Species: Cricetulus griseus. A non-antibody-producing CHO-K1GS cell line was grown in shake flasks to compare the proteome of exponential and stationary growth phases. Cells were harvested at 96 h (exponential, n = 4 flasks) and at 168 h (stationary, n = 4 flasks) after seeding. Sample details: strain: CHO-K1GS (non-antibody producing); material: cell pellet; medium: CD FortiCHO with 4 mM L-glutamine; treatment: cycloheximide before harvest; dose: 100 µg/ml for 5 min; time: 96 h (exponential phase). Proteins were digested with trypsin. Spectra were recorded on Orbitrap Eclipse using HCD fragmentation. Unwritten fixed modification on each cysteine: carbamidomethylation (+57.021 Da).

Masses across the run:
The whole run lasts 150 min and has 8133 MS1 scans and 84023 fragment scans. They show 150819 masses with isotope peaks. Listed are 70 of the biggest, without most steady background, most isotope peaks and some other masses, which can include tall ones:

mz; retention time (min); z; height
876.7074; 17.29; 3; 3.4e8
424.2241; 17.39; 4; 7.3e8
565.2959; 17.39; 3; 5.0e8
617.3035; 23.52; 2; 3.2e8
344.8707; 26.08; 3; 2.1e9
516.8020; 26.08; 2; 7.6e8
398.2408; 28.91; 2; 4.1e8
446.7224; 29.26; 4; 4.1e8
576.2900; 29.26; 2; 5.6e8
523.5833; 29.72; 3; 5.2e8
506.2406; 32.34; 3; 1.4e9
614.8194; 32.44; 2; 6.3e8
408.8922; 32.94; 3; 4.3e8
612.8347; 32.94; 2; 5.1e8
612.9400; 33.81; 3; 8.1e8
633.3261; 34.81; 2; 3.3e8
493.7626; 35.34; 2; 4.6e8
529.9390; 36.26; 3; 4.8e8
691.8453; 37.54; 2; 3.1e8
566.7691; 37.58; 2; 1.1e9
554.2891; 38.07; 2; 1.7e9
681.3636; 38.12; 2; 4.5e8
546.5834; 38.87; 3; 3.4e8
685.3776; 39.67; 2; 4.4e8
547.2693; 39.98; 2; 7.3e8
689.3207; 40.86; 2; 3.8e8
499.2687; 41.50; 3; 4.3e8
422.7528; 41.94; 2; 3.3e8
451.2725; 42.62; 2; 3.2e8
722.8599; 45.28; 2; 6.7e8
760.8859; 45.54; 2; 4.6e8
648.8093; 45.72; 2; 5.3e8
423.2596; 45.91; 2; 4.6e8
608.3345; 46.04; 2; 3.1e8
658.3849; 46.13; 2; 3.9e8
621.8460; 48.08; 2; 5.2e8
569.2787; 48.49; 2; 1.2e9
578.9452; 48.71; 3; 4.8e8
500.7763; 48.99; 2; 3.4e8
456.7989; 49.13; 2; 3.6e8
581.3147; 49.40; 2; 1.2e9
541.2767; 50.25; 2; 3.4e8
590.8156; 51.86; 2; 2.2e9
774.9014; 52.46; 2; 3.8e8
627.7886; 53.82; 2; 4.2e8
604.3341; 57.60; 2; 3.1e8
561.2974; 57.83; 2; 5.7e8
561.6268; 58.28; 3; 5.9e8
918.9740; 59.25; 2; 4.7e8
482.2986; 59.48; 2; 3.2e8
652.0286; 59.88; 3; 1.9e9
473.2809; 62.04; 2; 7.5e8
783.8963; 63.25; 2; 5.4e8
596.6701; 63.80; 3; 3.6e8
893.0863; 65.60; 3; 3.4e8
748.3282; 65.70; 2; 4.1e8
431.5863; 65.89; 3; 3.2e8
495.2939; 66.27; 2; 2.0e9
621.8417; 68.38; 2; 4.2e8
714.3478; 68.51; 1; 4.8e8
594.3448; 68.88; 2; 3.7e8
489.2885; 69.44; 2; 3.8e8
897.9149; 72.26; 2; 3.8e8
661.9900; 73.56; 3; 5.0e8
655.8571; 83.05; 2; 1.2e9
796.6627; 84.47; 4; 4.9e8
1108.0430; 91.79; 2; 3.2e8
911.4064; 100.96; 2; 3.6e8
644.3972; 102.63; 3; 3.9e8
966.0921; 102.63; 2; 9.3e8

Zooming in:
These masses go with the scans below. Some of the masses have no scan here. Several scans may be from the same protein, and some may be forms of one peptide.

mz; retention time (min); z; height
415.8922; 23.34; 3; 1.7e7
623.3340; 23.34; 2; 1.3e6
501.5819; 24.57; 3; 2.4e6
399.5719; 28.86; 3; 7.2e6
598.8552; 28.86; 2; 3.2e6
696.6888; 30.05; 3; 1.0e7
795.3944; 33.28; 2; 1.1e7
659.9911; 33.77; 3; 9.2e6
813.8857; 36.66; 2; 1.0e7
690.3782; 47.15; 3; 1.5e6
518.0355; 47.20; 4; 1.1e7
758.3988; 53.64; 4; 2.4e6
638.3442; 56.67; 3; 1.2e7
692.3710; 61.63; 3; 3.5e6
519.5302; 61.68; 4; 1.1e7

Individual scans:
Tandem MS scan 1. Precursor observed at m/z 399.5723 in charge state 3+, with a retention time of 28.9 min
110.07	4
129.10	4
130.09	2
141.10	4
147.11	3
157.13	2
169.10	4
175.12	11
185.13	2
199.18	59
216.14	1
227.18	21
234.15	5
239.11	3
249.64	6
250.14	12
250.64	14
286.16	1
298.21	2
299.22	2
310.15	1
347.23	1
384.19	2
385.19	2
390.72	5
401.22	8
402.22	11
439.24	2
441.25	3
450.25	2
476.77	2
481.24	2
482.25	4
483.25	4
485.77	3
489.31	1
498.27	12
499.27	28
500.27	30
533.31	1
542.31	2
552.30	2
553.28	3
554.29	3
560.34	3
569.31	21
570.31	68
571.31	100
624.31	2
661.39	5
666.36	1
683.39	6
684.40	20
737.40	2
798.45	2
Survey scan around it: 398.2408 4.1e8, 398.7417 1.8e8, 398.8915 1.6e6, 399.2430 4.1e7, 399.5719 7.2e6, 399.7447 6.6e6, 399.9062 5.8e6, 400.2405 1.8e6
Call: LLATHTAAALSK [almost certain, 99%]
Fragment assignments:
110.07	4	immonium H
129.10	4	y1-H2O
130.09	2	y1-NH3
141.10	4	unknown
147.11	3	y1
157.13	2	unknown
169.10	4	unknown
175.12	11	unknown
185.13	2	unknown
199.18	59	a2
216.14	1	y2-H2O
227.18	21	b2
234.15	5	y2
239.11	3	unknown
249.64	6	unknown
250.14	12	unknown
250.64	14	unknown
286.16	1	unknown
298.21	2	b3
299.22	2	unknown
310.15	1	int. ATH
347.23	1	y3
384.19	2	unknown
385.19	2	unknown
390.72	5	y8-H2O(2+)
401.22	8	unknown
402.22	11	unknown
439.24	2	unknown
441.25	3	y9-H2O(2+)
450.25	2	y9(2+)
476.77	2	y10-H2O(2+)
481.24	2	unknown
482.25	4	unknown
483.25	4	unknown
485.77	3	y10(2+)
489.31	1	y5
498.27	12	unknown
499.27	28	unknown
500.27	30	unknown
533.31	1	y11-H2O(2+)
542.31	2	y11(2+)
552.30	2	unknown
553.28	3	unknown
554.29	3	unknown
560.34	3	y6
569.31	21	unknown
570.31	68	unknown
571.31	100	unknown
624.31	2	unknown
661.39	5	y7
666.36	1	unknown
683.39	6	unknown
684.40	20	unknown
737.40	2	unknown
798.45	2	y8

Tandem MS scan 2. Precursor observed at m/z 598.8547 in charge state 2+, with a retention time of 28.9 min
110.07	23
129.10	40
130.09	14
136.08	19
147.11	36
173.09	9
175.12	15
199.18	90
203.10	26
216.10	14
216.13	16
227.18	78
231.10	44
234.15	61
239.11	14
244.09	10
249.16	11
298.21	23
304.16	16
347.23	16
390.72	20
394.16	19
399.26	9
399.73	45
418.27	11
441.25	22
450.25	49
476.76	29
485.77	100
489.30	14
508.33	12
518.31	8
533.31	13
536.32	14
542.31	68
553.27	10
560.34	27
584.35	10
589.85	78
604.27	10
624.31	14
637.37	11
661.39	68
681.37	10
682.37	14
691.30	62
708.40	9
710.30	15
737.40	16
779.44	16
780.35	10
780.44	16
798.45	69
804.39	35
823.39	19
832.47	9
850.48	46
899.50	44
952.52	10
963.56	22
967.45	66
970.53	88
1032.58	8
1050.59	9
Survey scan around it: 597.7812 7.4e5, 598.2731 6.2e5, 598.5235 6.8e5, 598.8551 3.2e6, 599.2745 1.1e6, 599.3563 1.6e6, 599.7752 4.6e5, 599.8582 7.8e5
The same neutral mass as scan 1, at another charge and at about the same time. Shared peaks include scan 1's y3, y5, y6, y7, y8, y9(2+), y10(2+) and y11(2+).
Call: LLATHTAAALSK [almost certain, 99%]
Fragment assignments:
110.07	23	immonium H
129.10	40	y1-H2O
130.09	14	y1-NH3
136.08	19	unknown
147.11	36	y1
173.09	9	int. AT
175.12	15	unknown
199.18	90	a2
203.10	26	unknown
216.10	14	unknown
216.13	16	y2-H2O
227.18	78	b2
231.10	44	unknown
234.15	61	y2
239.11	14	int. TH
244.09	10	unknown
249.16	11	unknown
298.21	23	b3
304.16	16	unknown
347.23	16	y3
390.72	20	y8-H2O(2+)
394.16	19	unknown
399.26	9	b4
399.73	45	y8(2+)
418.27	11	y4
441.25	22	y9-H2O(2+)
450.25	49	y9(2+)
476.76	29	y10-H2O(2+)
485.77	100	y10(2+)
489.30	14	y5
508.33	12	a5
518.31	8	b5-H2O
533.31	13	y11-H2O(2+)
536.32	14	b5
542.31	68	y11(2+)
553.27	10	unknown
560.34	27	y6
584.35	10	unknown
589.85	78	precursor-H2O(2+)
604.27	10	unknown
624.31	14	unknown
637.37	11	b6
661.39	68	y7
681.37	10	unknown
682.37	14	unknown
691.30	62	unknown
708.40	9	b7
710.30	15	unknown
737.40	16	unknown
779.44	16	b8
780.35	10	unknown
780.44	16	y8-H2O
798.45	69	y8
804.39	35	unknown
823.39	19	unknown
832.47	9	b9-H2O
850.48	46	b9
899.50	44	y9
952.52	10	y10-H2O
963.56	22	b10
967.45	66	unknown
970.53	88	y10
1032.58	8	b11-H2O
1050.59	9	b11
Probably mixed in: TEYLSNADER [z=2] - y1 175.12, b2 231.10, y2 304.16, b3 394.16, y5 604.27, y6 691.30, y7 804.39, y8 967.45

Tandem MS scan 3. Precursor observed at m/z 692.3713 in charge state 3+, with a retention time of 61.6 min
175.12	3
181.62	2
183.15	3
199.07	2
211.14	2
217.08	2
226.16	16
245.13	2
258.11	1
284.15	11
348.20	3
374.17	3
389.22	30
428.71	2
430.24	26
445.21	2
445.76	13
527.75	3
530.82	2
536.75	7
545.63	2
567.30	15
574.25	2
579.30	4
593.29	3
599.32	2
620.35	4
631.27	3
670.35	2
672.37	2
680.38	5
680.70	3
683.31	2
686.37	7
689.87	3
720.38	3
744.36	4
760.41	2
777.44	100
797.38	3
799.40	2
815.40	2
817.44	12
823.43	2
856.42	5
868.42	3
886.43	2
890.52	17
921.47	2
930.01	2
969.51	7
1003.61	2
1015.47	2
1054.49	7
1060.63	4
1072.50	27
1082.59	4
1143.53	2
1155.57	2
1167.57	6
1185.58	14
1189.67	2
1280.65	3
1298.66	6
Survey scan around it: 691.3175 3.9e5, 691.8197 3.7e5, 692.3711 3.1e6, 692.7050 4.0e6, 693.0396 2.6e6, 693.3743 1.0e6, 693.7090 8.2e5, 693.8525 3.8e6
Call: ESPKPFEAEGILPIHPSAR [almost certain, 99%]
Fragment assignments:
175.12	3	y1
181.62	2	unknown
183.15	3	int. LP-CO
199.07	2	b2-H2O
211.14	2	int. LP
217.08	2	b2
226.16	16	int. PK
245.13	2	int. PF
258.11	1	int. AEG
284.15	11	y5(2+)
348.20	3	int. PIH
374.17	3	int. PFE
389.22	30	y7(2+)
428.71	2	unknown
430.24	26	y4
445.21	2	int. PFEA
445.76	13	y8(2+)
527.75	3	b10-H2O(2+)
530.82	2	y10(2+)
536.75	7	b10(2+)
545.63	2	unknown
567.30	15	y5
574.25	2	int. PFEAE
579.30	4	unknown
593.29	3	b11(2+)
599.32	2	int. PKPFE
620.35	4	y17(3+)
631.27	3	int. PFEAEG
670.35	2	int. PKPFEA
672.37	2	unknown
680.38	5	y6
680.70	3	unknown
683.31	2	unknown
686.37	7	precursor-H2O(3+)
689.87	3	unknown
720.38	3	unknown
744.36	4	unknown
760.41	2	y7-NH3
777.44	100	y7
797.38	3	b7-H2O
799.40	2	unknown
815.40	2	b7
817.44	12	y15(2+)
823.43	2	b15(2+)
856.42	5	unknown
868.42	3	b8-H2O
886.43	2	b8
890.52	17	y8
921.47	2	unknown
930.01	2	y17(2+)
969.51	7	unknown
1003.61	2	y9
1015.47	2	b9
1054.49	7	b10-H2O
1060.63	4	y10
1072.50	27	b10
1082.59	4	unknown
1143.53	2	unknown
1155.57	2	unknown
1167.57	6	b11-H2O
1185.58	14	b11
1189.67	2	y11
1280.65	3	b12-H2O
1298.66	6	b12

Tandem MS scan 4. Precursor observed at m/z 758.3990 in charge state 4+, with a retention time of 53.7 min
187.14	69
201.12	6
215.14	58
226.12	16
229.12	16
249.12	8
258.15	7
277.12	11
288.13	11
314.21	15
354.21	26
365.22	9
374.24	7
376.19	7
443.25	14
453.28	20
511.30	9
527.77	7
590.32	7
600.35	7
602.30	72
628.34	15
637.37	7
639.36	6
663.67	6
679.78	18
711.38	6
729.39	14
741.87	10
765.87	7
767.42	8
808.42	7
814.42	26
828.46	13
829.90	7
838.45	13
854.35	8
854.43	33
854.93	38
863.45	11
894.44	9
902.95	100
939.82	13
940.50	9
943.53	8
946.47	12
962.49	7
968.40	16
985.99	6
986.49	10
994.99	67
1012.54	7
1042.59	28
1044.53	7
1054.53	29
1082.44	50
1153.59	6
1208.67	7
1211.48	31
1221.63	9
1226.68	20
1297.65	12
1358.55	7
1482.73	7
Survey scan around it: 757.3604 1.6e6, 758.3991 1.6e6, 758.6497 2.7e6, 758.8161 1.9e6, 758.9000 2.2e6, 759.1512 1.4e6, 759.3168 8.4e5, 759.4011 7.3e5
Call: TLVEFPQKVPSPPQGQGSVSEAQQHVQK [almost certain, 99%]
Fragment assignments:
187.14	69	a2
201.12	6	int. VE-CO
215.14	58	b2
226.12	16	int. PQ
229.12	16	int. VE
249.12	8	int. EF-CO
258.15	7	y2-NH3
277.12	11	int. EF
288.13	11	unknown
314.21	15	b3
354.21	26	int. PQK
365.22	9	unknown
374.24	7	y3
376.19	7	int. VEF
443.25	14	b4
453.28	20	int. PQKV
511.30	9	y4
527.77	7	y9(2+)
590.32	7	b5
600.35	7	unknown
602.30	72	y17(3+)
628.34	15	unknown
637.37	7	int. PQKVPS
639.36	6	y5
663.67	6	y19(3+)
679.78	18	unknown
711.38	6	unknown
729.39	14	unknown
741.87	10	y14(2+)
765.87	7	unknown
767.42	8	y6
808.42	7	unknown
814.42	26	y23(3+)
828.46	13	unknown
829.90	7	unknown
838.45	13	y7
854.35	8	unknown
854.43	33	y16(2+)
854.93	38	y16(2+) M+1
863.45	11	y24(3+)
894.44	9	y17-NH3(2+)
902.95	100	y17(2+)
939.82	13	unknown
940.50	9	unknown
943.53	8	b8
946.47	12	y18(2+)
962.49	7	unknown
968.40	16	unknown
985.99	6	y19-H2O(2+)
986.49	10	y19-NH3(2+)
994.99	67	y19(2+)
1012.54	7	unknown
1042.59	28	b9
1044.53	7	y20(2+)
1054.53	29	y9
1082.44	50	unknown
1153.59	6	y10
1208.67	7	b11-H2O
1211.48	31	unknown
1221.63	9	unknown
1226.68	20	b11
1297.65	12	y12
1358.55	7	unknown
1482.73	7	y14

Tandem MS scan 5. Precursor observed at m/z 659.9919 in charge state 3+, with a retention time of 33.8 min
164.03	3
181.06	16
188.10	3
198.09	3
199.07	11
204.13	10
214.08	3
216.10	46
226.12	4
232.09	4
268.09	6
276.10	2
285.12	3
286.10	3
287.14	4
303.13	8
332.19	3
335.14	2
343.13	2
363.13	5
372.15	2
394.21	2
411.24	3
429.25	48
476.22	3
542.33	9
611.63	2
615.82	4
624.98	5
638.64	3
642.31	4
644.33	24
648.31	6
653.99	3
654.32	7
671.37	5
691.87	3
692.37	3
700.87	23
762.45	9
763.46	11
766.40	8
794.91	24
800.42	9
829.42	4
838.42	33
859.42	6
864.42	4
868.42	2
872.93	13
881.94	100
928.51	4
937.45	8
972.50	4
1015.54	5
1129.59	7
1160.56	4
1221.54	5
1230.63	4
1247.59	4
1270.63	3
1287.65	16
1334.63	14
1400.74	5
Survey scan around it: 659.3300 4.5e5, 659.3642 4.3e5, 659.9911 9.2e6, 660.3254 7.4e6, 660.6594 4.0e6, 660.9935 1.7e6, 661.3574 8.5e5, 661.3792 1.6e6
Call: SQSSGMLGTNSKEELPQGK [almost certain, 99%]
Fragment assignments:
164.03	3	unknown
181.06	16	unknown
188.10	3	a2
198.09	3	b2-H2O
199.07	11	b2-NH3
204.13	10	y2
214.08	3	int. SSG-H2O
216.10	46	b2
226.12	4	int. PQ
232.09	4	int. SSG
268.09	6	unknown
276.10	2	int. SGM
285.12	3	b3-H2O
286.10	3	b3-NH3
287.14	4	unknown
303.13	8	b3
332.19	3	y3
335.14	2	unknown
343.13	2	unknown
363.13	5	int. SSGM
372.15	2	b4-H2O
394.21	2	unknown
411.24	3	y4-H2O
429.25	48	y4
476.22	3	unknown
542.33	9	y5
611.63	2	unknown
615.82	4	y11(2+)
624.98	5	unknown
638.64	3	unknown
642.31	4	unknown
644.33	24	y12(2+)
648.31	6	unknown
653.99	3	precursor-H2O(3+)
654.32	7	precursor-NH3(3+)
671.37	5	y6
691.87	3	y13-H2O(2+)
692.37	3	y13-NH3(2+)
700.87	23	y13(2+)
762.45	9	unknown
763.46	11	unknown
766.40	8	y14(2+)
794.91	24	y15(2+)
800.42	9	y7
829.42	4	y16-H2O(2+)
838.42	33	y16(2+)
859.42	6	unknown
864.42	4	unknown
868.42	2	unknown
872.93	13	y17-H2O(2+)
881.94	100	y17(2+)
928.51	4	y8
937.45	8	y18-NH3(2+)
972.50	4	unknown
1015.54	5	y9
1129.59	7	y10
1160.56	4	unknown
1221.54	5	unknown
1230.63	4	y11
1247.59	4	unknown
1270.63	3	y12-NH3
1287.65	16	y12
1334.63	14	unknown
1400.74	5	y13

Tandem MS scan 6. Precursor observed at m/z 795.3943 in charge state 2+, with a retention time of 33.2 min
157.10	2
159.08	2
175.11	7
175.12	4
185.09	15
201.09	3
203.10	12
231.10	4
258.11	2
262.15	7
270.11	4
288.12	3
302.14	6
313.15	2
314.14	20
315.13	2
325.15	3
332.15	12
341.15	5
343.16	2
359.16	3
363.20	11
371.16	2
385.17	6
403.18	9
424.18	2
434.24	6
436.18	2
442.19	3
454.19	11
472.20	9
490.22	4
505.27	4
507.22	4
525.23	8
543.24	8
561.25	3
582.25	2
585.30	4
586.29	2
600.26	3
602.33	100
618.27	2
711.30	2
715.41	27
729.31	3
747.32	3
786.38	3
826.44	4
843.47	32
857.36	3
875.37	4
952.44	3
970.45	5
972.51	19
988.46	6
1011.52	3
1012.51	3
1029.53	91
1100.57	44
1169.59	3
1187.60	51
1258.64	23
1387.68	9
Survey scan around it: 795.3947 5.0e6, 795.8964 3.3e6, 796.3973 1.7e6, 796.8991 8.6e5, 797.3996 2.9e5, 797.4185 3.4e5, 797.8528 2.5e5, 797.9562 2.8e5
Call: TTEASAGEQLPAATSR [almost certain, 99%]
Fragment assignments:
157.10	2	unknown
159.08	2	int. AS
175.11	7	a2
175.12	4	y1
185.09	15	b2-H2O
201.09	3	int. EA
203.10	12	b2
231.10	4	int. TE
258.11	2	int. EQ
262.15	7	y2
270.11	4	int. EAS-H2O
288.12	3	int. EAS
302.14	6	int. TEA
313.15	2	unknown
314.14	20	b3-H2O
315.13	2	int. GEQ
325.15	3	unknown
332.15	12	b3
341.15	5	unknown
343.16	2	unknown
359.16	3	int. EASA
363.20	11	y3
371.16	2	unknown
385.17	6	b4-H2O
403.18	9	b4
424.18	2	unknown
434.24	6	y4
436.18	2	unknown
442.19	3	unknown
454.19	11	unknown
472.20	9	b5-H2O
490.22	4	b5
505.27	4	y5
507.22	4	unknown
525.23	8	unknown
543.24	8	b6-H2O
561.25	3	b6
582.25	2	unknown
585.30	4	y6-NH3
586.29	2	unknown
600.26	3	b7-H2O
602.33	100	y6
618.27	2	b7
711.30	2	unknown
715.41	27	y7
729.31	3	b8-H2O
747.32	3	b8
786.38	3	unknown
826.44	4	y8-NH3
843.47	32	y8
857.36	3	b9-H2O
875.37	4	b9
952.44	3	unknown
970.45	5	b10-H2O
972.51	19	y9
988.46	6	b10
1011.52	3	y10-H2O
1012.51	3	y10-NH3
1029.53	91	y10
1100.57	44	y11
1169.59	3	y12-H2O
1187.60	51	y12
1258.64	23	y13
1387.68	9	y14

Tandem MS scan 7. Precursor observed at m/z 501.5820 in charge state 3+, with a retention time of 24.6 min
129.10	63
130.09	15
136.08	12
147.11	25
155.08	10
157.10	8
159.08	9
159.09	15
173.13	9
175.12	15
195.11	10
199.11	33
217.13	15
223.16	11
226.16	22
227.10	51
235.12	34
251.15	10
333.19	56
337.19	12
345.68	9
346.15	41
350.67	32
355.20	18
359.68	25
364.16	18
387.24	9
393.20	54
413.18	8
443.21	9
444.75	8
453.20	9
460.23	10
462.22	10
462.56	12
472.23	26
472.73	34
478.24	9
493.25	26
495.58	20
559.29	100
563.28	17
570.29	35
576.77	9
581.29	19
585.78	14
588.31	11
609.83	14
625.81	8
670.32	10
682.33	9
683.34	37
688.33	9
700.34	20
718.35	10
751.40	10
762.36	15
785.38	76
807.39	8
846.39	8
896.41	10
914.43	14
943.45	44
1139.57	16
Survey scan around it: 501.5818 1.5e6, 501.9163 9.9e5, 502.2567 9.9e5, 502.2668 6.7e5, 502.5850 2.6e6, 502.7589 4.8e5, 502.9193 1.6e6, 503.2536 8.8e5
Call: HPEPKEPEPEWK [almost certain, 99%]
Fragment assignments:
129.10	63	y1-H2O
130.09	15	y1-NH3
136.08	12	unknown
147.11	25	y1
155.08	10	unknown
157.10	8	unknown
159.08	9	unknown
159.09	15	immonium W
173.13	9	unknown
175.12	15	unknown
195.11	10	unknown
199.11	33	int. PE-CO
217.13	15	unknown
223.16	11	unknown
226.16	22	int. PK
227.10	51	int. PE
235.12	34	b2
251.15	10	unknown
333.19	56	y2
337.19	12	int. EPK-H2O
345.68	9	unknown
346.15	41	b3-H2O
350.67	32	b6-H2O(2+)
355.20	18	int. EPK
359.68	25	b6(2+)
364.16	18	b3
387.24	9	unknown
393.20	54	y6(2+)
413.18	8	int. PEW
443.21	9	unknown
444.75	8	unknown
453.20	9	int. EPEP
460.23	10	unknown
462.22	10	unknown
462.56	12	unknown
472.23	26	unknown
472.73	34	b8(2+)
478.24	9	unknown
493.25	26	unknown
495.58	20	precursor-H2O(3+)
559.29	100	y4
563.28	17	unknown
570.29	35	y9(2+)
576.77	9	b10-H2O(2+)
581.29	19	int. PEPKE
585.78	14	b10(2+)
588.31	11	unknown
609.83	14	unknown
625.81	8	y10-H2O(2+)
670.32	10	y5-H2O
682.33	9	unknown
683.34	37	y11(2+)
688.33	9	y5
700.34	20	b6-H2O
718.35	10	b6
751.40	10	unknown
762.36	15	unknown
785.38	76	y6
807.39	8	unknown
846.39	8	unknown
896.41	10	y7-H2O
914.43	14	y7
943.45	44	unknown
1139.57	16	y9

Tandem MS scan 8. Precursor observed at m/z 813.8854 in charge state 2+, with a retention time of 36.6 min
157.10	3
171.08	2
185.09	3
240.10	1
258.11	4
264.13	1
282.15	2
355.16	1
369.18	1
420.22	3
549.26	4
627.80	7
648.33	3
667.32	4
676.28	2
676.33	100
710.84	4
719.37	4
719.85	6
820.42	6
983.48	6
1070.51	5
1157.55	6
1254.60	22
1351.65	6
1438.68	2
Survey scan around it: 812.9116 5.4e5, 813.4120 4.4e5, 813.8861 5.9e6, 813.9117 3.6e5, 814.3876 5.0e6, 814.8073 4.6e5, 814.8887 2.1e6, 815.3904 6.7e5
Call: STSPPSSYTAVESTGR [almost certain, 99%]
Fragment assignments:
157.10	3	int. SP-CO
171.08	2	b2-H2O
185.09	3	int. SP
240.10	1	unknown
258.11	4	b3-H2O
264.13	1	int. SPP-H2O
282.15	2	int. SPP
355.16	1	b4-H2O
369.18	1	int. SPPS
420.22	3	y4
549.26	4	y5
627.80	7	y12(2+)
648.33	3	y6
667.32	4	y13-H2O(2+)
676.28	2	unknown
676.33	100	y13(2+)
710.84	4	y14-H2O(2+)
719.37	4	y7
719.85	6	y14(2+)
820.42	6	y8
983.48	6	y9
1070.51	5	y10
1157.55	6	y11
1254.60	22	y12
1351.65	6	y13
1438.68	2	y14

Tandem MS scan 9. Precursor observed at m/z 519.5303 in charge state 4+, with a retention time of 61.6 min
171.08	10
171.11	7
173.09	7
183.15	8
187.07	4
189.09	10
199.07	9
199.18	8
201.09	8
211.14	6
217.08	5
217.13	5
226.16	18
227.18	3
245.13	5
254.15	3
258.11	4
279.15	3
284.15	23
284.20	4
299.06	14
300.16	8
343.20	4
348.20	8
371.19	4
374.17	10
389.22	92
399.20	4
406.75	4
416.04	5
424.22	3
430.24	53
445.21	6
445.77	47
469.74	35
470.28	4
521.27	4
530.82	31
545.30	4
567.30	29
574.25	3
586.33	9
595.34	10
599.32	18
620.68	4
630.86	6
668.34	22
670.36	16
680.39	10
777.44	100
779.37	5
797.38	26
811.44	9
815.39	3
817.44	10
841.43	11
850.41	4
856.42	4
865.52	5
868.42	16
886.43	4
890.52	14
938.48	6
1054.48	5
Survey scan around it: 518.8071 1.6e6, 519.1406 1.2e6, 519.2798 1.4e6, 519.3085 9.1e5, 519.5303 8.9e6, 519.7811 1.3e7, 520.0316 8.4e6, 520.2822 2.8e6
The same neutral mass as scan 3, in a different charge state and at about the same time. Shared peaks include that scan's y5(2+), y6, y7, y7(2+), y8, y8(2+), y10(2+) and y15(2+).
Call: ESPKPFEAEGILPIHPSAR [almost certain, 99%]
Fragment assignments:
171.08	10	unknown
171.11	7	int. GI
173.09	7	int. EA-CO
183.15	8	int. LP-CO
187.07	4	int. EG
189.09	10	a2
199.07	9	b2-H2O
199.18	8	int. IL-CO
201.09	8	int. EA
211.14	6	int. LP
217.08	5	b2
217.13	5	int. PF-CO
226.16	18	int. PK
227.18	3	int. IL
245.13	5	int. PF
254.15	3	unknown
258.11	4	int. AEG
279.15	3	unknown
284.15	23	y5(2+)
284.20	4	int. GIL
299.06	14	unknown
300.16	8	unknown
343.20	4	unknown
348.20	8	int. PIH
371.19	4	int. AEGI
374.17	10	int. PFE
389.22	92	y7(2+)
399.20	4	b7-H2O(2+)
406.75	4	unknown
416.04	5	unknown
424.22	3	b4-H2O
430.24	53	y4
445.21	6	int. PFEA
445.77	47	y8(2+)
469.74	35	unknown
470.28	4	int. PKPF
521.27	4	b5-H2O
530.82	31	y10(2+)
545.30	4	y15(3+)
567.30	29	y5
574.25	3	int. PFEAE
586.33	9	y11-H2O(2+)
595.34	10	y11(2+)
599.32	18	int. PKPFE
620.68	4	unknown
630.86	6	y12(2+)
668.34	22	b6-H2O
670.36	16	int. PKPFEA
680.39	10	y6
777.44	100	y7
779.37	5	unknown
797.38	26	b7-H2O
811.44	9	unknown
815.39	3	b7
817.44	10	y15(2+)
841.43	11	unknown
850.41	4	unknown
856.42	4	unknown
865.52	5	unknown
868.42	16	b8-H2O
886.43	4	b8
890.52	14	y8
938.48	6	unknown
1054.48	5	b10-H2O

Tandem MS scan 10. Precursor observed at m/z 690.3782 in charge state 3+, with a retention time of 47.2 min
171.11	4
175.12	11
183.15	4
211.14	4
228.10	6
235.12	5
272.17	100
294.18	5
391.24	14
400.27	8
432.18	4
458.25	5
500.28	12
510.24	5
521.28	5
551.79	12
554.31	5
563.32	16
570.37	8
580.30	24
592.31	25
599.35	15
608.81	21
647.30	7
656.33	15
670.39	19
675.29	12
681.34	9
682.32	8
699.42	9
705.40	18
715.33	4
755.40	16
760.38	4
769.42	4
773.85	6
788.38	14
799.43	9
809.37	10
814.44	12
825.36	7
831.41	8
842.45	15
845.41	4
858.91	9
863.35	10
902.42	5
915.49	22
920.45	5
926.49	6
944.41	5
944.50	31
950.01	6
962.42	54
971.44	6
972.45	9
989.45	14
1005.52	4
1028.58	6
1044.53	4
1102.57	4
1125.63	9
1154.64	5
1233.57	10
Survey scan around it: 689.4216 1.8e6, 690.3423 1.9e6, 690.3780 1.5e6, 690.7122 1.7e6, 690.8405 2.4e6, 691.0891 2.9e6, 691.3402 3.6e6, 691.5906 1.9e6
Call: AVAGPHPGGSLPLTDEGLPKR [almost certain, 98%]
Fragment assignments:
171.11	4	b2
175.12	11	y1
183.15	4	unknown
211.14	4	unknown
228.10	6	unknown
235.12	5	unknown
272.17	100	unknown
294.18	5	unknown
391.24	14	unknown
400.27	8	y3
432.18	4	unknown
458.25	5	y8(2+)
500.28	12	unknown
510.24	5	unknown
521.28	5	b12(2+)
551.79	12	unknown
554.31	5	y10-H2O(2+)
563.32	16	y10(2+)
570.37	8	y5
580.30	24	unknown
592.31	25	unknown
599.35	15	unknown
608.81	21	unknown
647.30	7	unknown
656.33	15	unknown
670.39	19	unknown
675.29	12	unknown
681.34	9	unknown
682.32	8	unknown
699.42	9	y6
705.40	18	unknown
715.33	4	unknown
755.40	16	unknown
760.38	4	unknown
769.42	4	unknown
773.85	6	unknown
788.38	14	unknown
799.43	9	unknown
809.37	10	unknown
814.44	12	y7
825.36	7	unknown
831.41	8	b10
842.45	15	unknown
845.41	4	unknown
858.91	9	unknown
863.35	10	unknown
902.42	5	unknown
915.49	22	y8
920.45	5	unknown
926.49	6	b11-H2O
944.41	5	unknown
944.50	31	b11
950.01	6	y19(2+)
962.42	54	unknown
971.44	6	unknown
972.45	9	unknown
989.45	14	unknown
1005.52	4	unknown
1028.58	6	y9
1044.53	4	unknown
1102.57	4	unknown
1125.63	9	y10
1154.64	5	b13
1233.57	10	unknown
Probably mixed in: HPPCQNEVPKETEAVSGTEAVIDPR [z=4] - b2 235.12, y2 272.17, y4 500.28, y5 599.35, y6 670.39, y7 799.43, b7 863.35, b8 962.42, y10 1044.53

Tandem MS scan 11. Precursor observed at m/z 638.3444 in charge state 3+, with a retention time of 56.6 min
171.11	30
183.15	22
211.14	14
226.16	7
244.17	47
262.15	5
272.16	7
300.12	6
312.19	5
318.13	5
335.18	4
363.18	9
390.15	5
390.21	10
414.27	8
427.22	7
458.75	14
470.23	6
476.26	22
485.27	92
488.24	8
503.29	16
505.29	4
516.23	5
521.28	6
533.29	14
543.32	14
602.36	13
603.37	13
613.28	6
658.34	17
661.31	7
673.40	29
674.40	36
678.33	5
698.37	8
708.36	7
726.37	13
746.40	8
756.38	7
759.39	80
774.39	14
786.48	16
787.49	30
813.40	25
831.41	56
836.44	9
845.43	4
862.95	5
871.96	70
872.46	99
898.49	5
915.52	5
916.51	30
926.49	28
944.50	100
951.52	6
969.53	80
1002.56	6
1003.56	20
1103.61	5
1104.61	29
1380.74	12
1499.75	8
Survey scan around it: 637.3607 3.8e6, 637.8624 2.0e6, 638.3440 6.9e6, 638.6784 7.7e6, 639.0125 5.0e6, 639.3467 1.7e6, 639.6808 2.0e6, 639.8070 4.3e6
Against scan 10, the neutral mass is about 156.10 Da lighter. Recurring here: that scan's b2, b10, b11 and b12(2+). Moved by the same mass: that scan's y3 to 244.17 (y2 here), y5 to 414.27 (y4 here), y6 to 543.32 (y5 here), y7 to 658.34 (y6 here), y8 to 759.39 (y7 here).
Call: AVAGPHPGGSLPLTDEGLPK [almost certain, 99%]
Fragment assignments:
171.11	30	b2
183.15	22	int. LP-CO
211.14	14	int. LP
226.16	7	y2-H2O
244.17	47	y2
262.15	5	unknown
272.16	7	y5(2+)
300.12	6	unknown
312.19	5	int. PLT
318.13	5	unknown
335.18	4	unknown
363.18	9	int. AGPH
390.15	5	unknown
390.21	10	unknown
414.27	8	y4
427.22	7	int. PLTD
458.75	14	unknown
470.23	6	unknown
476.26	22	y9-H2O(2+)
485.27	92	y9(2+)
488.24	8	unknown
503.29	16	unknown
505.29	4	unknown
516.23	5	unknown
521.28	6	b12(2+)
533.29	14	b6
543.32	14	y5
602.36	13	unknown
603.37	13	unknown
613.28	6	int. PLTDEG
658.34	17	y6
661.31	7	unknown
673.40	29	unknown
674.40	36	unknown
678.33	5	unknown
698.37	8	unknown
708.36	7	unknown
726.37	13	b9-H2O
746.40	8	unknown
756.38	7	unknown
759.39	80	y7
774.39	14	unknown
786.48	16	unknown
787.49	30	unknown
813.40	25	b10-H2O
831.41	56	b10
836.44	9	y17(2+)
845.43	4	unknown
862.95	5	y18-H2O(2+)
871.96	70	y18(2+)
872.46	99	y18(2+) M+1
898.49	5	unknown
915.52	5	unknown
916.51	30	unknown
926.49	28	b11-H2O
944.50	100	b11
951.52	6	y9-H2O
969.53	80	y9
1002.56	6	unknown
1003.56	20	unknown
1103.61	5	unknown
1104.61	29	unknown
1380.74	12	y14
1499.75	8	b16
Probably mixed in: AVTSEIAVLQSR [z=2] - y2 262.15, y3 390.21, b5 488.24, y4 503.29, y5 602.36, y6 673.40, y7 786.48, y8 915.52, y9 1002.56, y10 1103.61

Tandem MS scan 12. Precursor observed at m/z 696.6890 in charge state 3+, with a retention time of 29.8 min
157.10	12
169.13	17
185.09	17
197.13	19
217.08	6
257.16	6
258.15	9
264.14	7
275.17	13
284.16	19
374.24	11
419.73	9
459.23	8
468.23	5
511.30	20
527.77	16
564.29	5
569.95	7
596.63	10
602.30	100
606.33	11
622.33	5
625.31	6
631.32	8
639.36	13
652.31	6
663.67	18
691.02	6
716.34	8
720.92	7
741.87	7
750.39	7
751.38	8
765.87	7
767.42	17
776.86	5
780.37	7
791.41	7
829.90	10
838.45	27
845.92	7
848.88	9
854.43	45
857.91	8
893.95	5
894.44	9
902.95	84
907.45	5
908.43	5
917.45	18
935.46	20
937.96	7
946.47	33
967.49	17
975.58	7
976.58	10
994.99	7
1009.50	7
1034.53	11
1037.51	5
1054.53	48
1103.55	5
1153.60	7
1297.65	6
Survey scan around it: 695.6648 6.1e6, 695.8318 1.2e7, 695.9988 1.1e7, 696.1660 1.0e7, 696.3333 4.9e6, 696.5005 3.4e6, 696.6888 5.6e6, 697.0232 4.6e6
Relative to scan 4, the neutral mass is about 942.52 Da lighter. Recurring here: scan 4's y12, y14(2+), y16(2+), y17(2+), y17(3+), y18(2+), y19(2+) and y19(3+). Shifted by that mass: scan 4's b11 to 284.16 (b3 here).
Call: VPSPPQGQGSVSEAQQHVQK [almost certain, 99%]
Fragment assignments:
157.10	12	int. PS-CO
169.13	17	a2
185.09	17	int. PS
197.13	19	b2
217.08	6	int. SE
257.16	6	y2-H2O
258.15	9	y2-NH3
264.14	7	unknown
275.17	13	y2
284.16	19	b3
374.24	11	y3
419.73	9	y7(2+)
459.23	8	unknown
468.23	5	unknown
511.30	20	y4
527.77	16	y9(2+)
564.29	5	unknown
569.95	7	unknown
596.63	10	unknown
602.30	100	y17(3+)
606.33	11	b6
622.33	5	y5-NH3
625.31	6	unknown
631.32	8	y18(3+)
639.36	13	y5
652.31	6	unknown
663.67	18	y19(3+)
691.02	6	precursor-NH3(3+)
716.34	8	unknown
720.92	7	unknown
741.87	7	y14(2+)
750.39	7	y6-NH3
751.38	8	unknown
765.87	7	unknown
767.42	17	y6
776.86	5	unknown
780.37	7	unknown
791.41	7	b8
829.90	10	unknown
838.45	27	y7
845.92	7	y16-NH3(2+)
848.88	9	unknown
854.43	45	y16(2+)
857.91	8	b17(2+)
893.95	5	y17-H2O(2+)
894.44	9	y17-NH3(2+)
902.95	84	y17(2+)
907.45	5	b18(2+)
908.43	5	unknown
917.45	18	b10-H2O
935.46	20	b10
937.96	7	y18-NH3(2+)
946.47	33	y18(2+)
967.49	17	y8
975.58	7	unknown
976.58	10	unknown
994.99	7	y19(2+)
1009.50	7	unknown
1034.53	11	b11
1037.51	5	y9-NH3
1054.53	48	y9
1103.55	5	b12-H2O
1153.60	7	y10
1297.65	6	y12

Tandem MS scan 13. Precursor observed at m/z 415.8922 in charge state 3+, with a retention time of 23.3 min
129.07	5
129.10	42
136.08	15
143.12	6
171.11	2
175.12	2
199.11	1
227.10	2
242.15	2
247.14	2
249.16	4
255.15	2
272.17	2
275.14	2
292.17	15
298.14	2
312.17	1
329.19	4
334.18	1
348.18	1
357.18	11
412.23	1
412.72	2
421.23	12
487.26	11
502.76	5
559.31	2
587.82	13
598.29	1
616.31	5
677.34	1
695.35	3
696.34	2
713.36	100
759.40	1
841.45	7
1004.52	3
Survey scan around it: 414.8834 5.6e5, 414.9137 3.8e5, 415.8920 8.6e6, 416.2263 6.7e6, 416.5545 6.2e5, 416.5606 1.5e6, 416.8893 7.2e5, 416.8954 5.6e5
Call: AGLYKPEASGPR [almost certain, 99%]
Fragment assignments:
129.07	5	b2
129.10	42	unknown
136.08	15	immonium Y
143.12	6	int. GL-CO
171.11	2	int. GL
175.12	2	y1
199.11	1	int. PE-CO
227.10	2	int. PE
242.15	2	b3
247.14	2	unknown
249.16	4	unknown
255.15	2	y2-NH3
272.17	2	y2
275.14	2	unknown
292.17	15	int. YK
298.14	2	int. PEA
312.17	1	y3-NH3
329.19	4	y3
334.18	1	int. GLY
348.18	1	y7-H2O(2+)
357.18	11	y7(2+)
412.23	1	y8-H2O(2+)
412.72	2	y8-NH3(2+)
421.23	12	y8(2+)
487.26	11	y5
502.76	5	y9(2+)
559.31	2	y10(2+)
587.82	13	y11(2+)
598.29	1	y6-H2O
616.31	5	y6
677.34	1	unknown
695.35	3	y7-H2O
696.34	2	y7-NH3
713.36	100	y7
759.40	1	b7
841.45	7	y8
1004.52	3	y9

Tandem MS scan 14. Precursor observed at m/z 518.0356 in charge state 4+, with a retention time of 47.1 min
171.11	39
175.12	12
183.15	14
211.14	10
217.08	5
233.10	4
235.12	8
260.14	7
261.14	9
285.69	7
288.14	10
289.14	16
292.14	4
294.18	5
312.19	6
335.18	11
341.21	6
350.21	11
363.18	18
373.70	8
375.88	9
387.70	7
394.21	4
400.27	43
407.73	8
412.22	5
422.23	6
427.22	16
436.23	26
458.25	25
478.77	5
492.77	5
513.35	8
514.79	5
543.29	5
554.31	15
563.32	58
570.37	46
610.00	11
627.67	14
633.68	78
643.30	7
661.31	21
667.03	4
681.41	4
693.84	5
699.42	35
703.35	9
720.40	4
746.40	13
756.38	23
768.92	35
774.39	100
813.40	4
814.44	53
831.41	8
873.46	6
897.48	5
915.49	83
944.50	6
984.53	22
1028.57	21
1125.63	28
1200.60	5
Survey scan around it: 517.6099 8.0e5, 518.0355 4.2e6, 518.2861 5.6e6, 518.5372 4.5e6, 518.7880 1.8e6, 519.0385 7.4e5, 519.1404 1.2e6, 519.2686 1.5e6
The same neutral mass as scan 10, at another charge and at about the same time. The peaks in common include scan 10's y5, y6, y7, y8, y8(2+), y9, y10 and y10(2+).
Call: AVAGPHPGGSLPLTDEGLPKR [highly likely, 95%]
Fragment assignments:
171.11	39	b2
175.12	12	y1
183.15	14	int. LP-CO
211.14	10	int. LP
217.08	5	int. TD
233.10	4	unknown
235.12	8	int. PH
260.14	7	unknown
261.14	9	unknown
285.69	7	y5(2+)
288.14	10	unknown
289.14	16	unknown
292.14	4	int. GPH
294.18	5	int. PLT-H2O
312.19	6	int. PLT
335.18	11	unknown
341.21	6	y6-H2O(2+)
350.21	11	y6(2+)
363.18	18	int. AGPH
373.70	8	unknown
375.88	9	y10(3+)
387.70	7	unknown
394.21	4	unknown
400.27	43	y3
407.73	8	y7(2+)
412.22	5	int. PGGSL
422.23	6	unknown
427.22	16	int. PLTD
436.23	26	unknown
458.25	25	y8(2+)
478.77	5	unknown
492.77	5	unknown
513.35	8	y4
514.79	5	y9(2+)
543.29	5	unknown
554.31	15	y10-H2O(2+)
563.32	58	y10(2+)
570.37	46	y5
610.00	11	y18(3+)
627.67	14	unknown
633.68	78	y19(3+)
643.30	7	unknown
661.31	21	unknown
667.03	4	unknown
681.41	4	y6-H2O
693.84	5	unknown
699.42	35	y6
703.35	9	unknown
720.40	4	y14(2+)
746.40	13	unknown
756.38	23	unknown
768.92	35	y15(2+)
774.39	100	unknown
813.40	4	b10-H2O
814.44	53	y7
831.41	8	b10
873.46	6	unknown
897.48	5	y8-H2O
915.49	83	y8
944.50	6	b11
984.53	22	unknown
1028.57	21	y9
1125.63	28	y10
1200.60	5	unknown

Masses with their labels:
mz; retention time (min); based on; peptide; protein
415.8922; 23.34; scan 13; AGLYKPEASGPR; Ndufv3
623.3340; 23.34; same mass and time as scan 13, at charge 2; AGLYKPEASGPR; Ndufv3
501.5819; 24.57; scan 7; HPEPKEPEPEWK; Ndufv3
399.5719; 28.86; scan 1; LLATHTAAALSK; Ndufv3
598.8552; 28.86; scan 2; LLATHTAAALSK; Ndufv3
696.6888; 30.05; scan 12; VPSPPQGQGSVSEAQQHVQK; Ndufv3
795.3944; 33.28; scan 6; TTEASAGEQLPAATSR; Ndufv3
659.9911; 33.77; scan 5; SQSSGMLGTNSKEELPQGK; Ndufv3
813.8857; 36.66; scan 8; STSPPSSYTAVESTGR; Ndufv3
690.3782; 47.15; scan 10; AVAGPHPGGSLPLTDEGLPKR; Ndufv3
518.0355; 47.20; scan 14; AVAGPHPGGSLPLTDEGLPKR; Ndufv3
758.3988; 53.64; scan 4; TLVEFPQKVPSPPQGQGSVSEAQQHVQK; Ndufv3
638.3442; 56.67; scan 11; AVAGPHPGGSLPLTDEGLPK; Ndufv3
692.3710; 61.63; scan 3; ESPKPFEAEGILPIHPSAR; Ndufv3
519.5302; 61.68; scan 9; ESPKPFEAEGILPIHPSAR; Ndufv3

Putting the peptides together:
- Scans 1, 2, 3, 4, 5, 6, 7, 8, 9, 10, 11, 12, 13 and 14: 11 peptides of NADH dehydrogenase [ubiquinone] flavoprotein 3, mitochondrial (Ndufv3, G3HLE5). These scans cover residues 66-114, 119-146, 184-195, 250-268, 277-295, 306-321 and 326-337 of its 472 residues.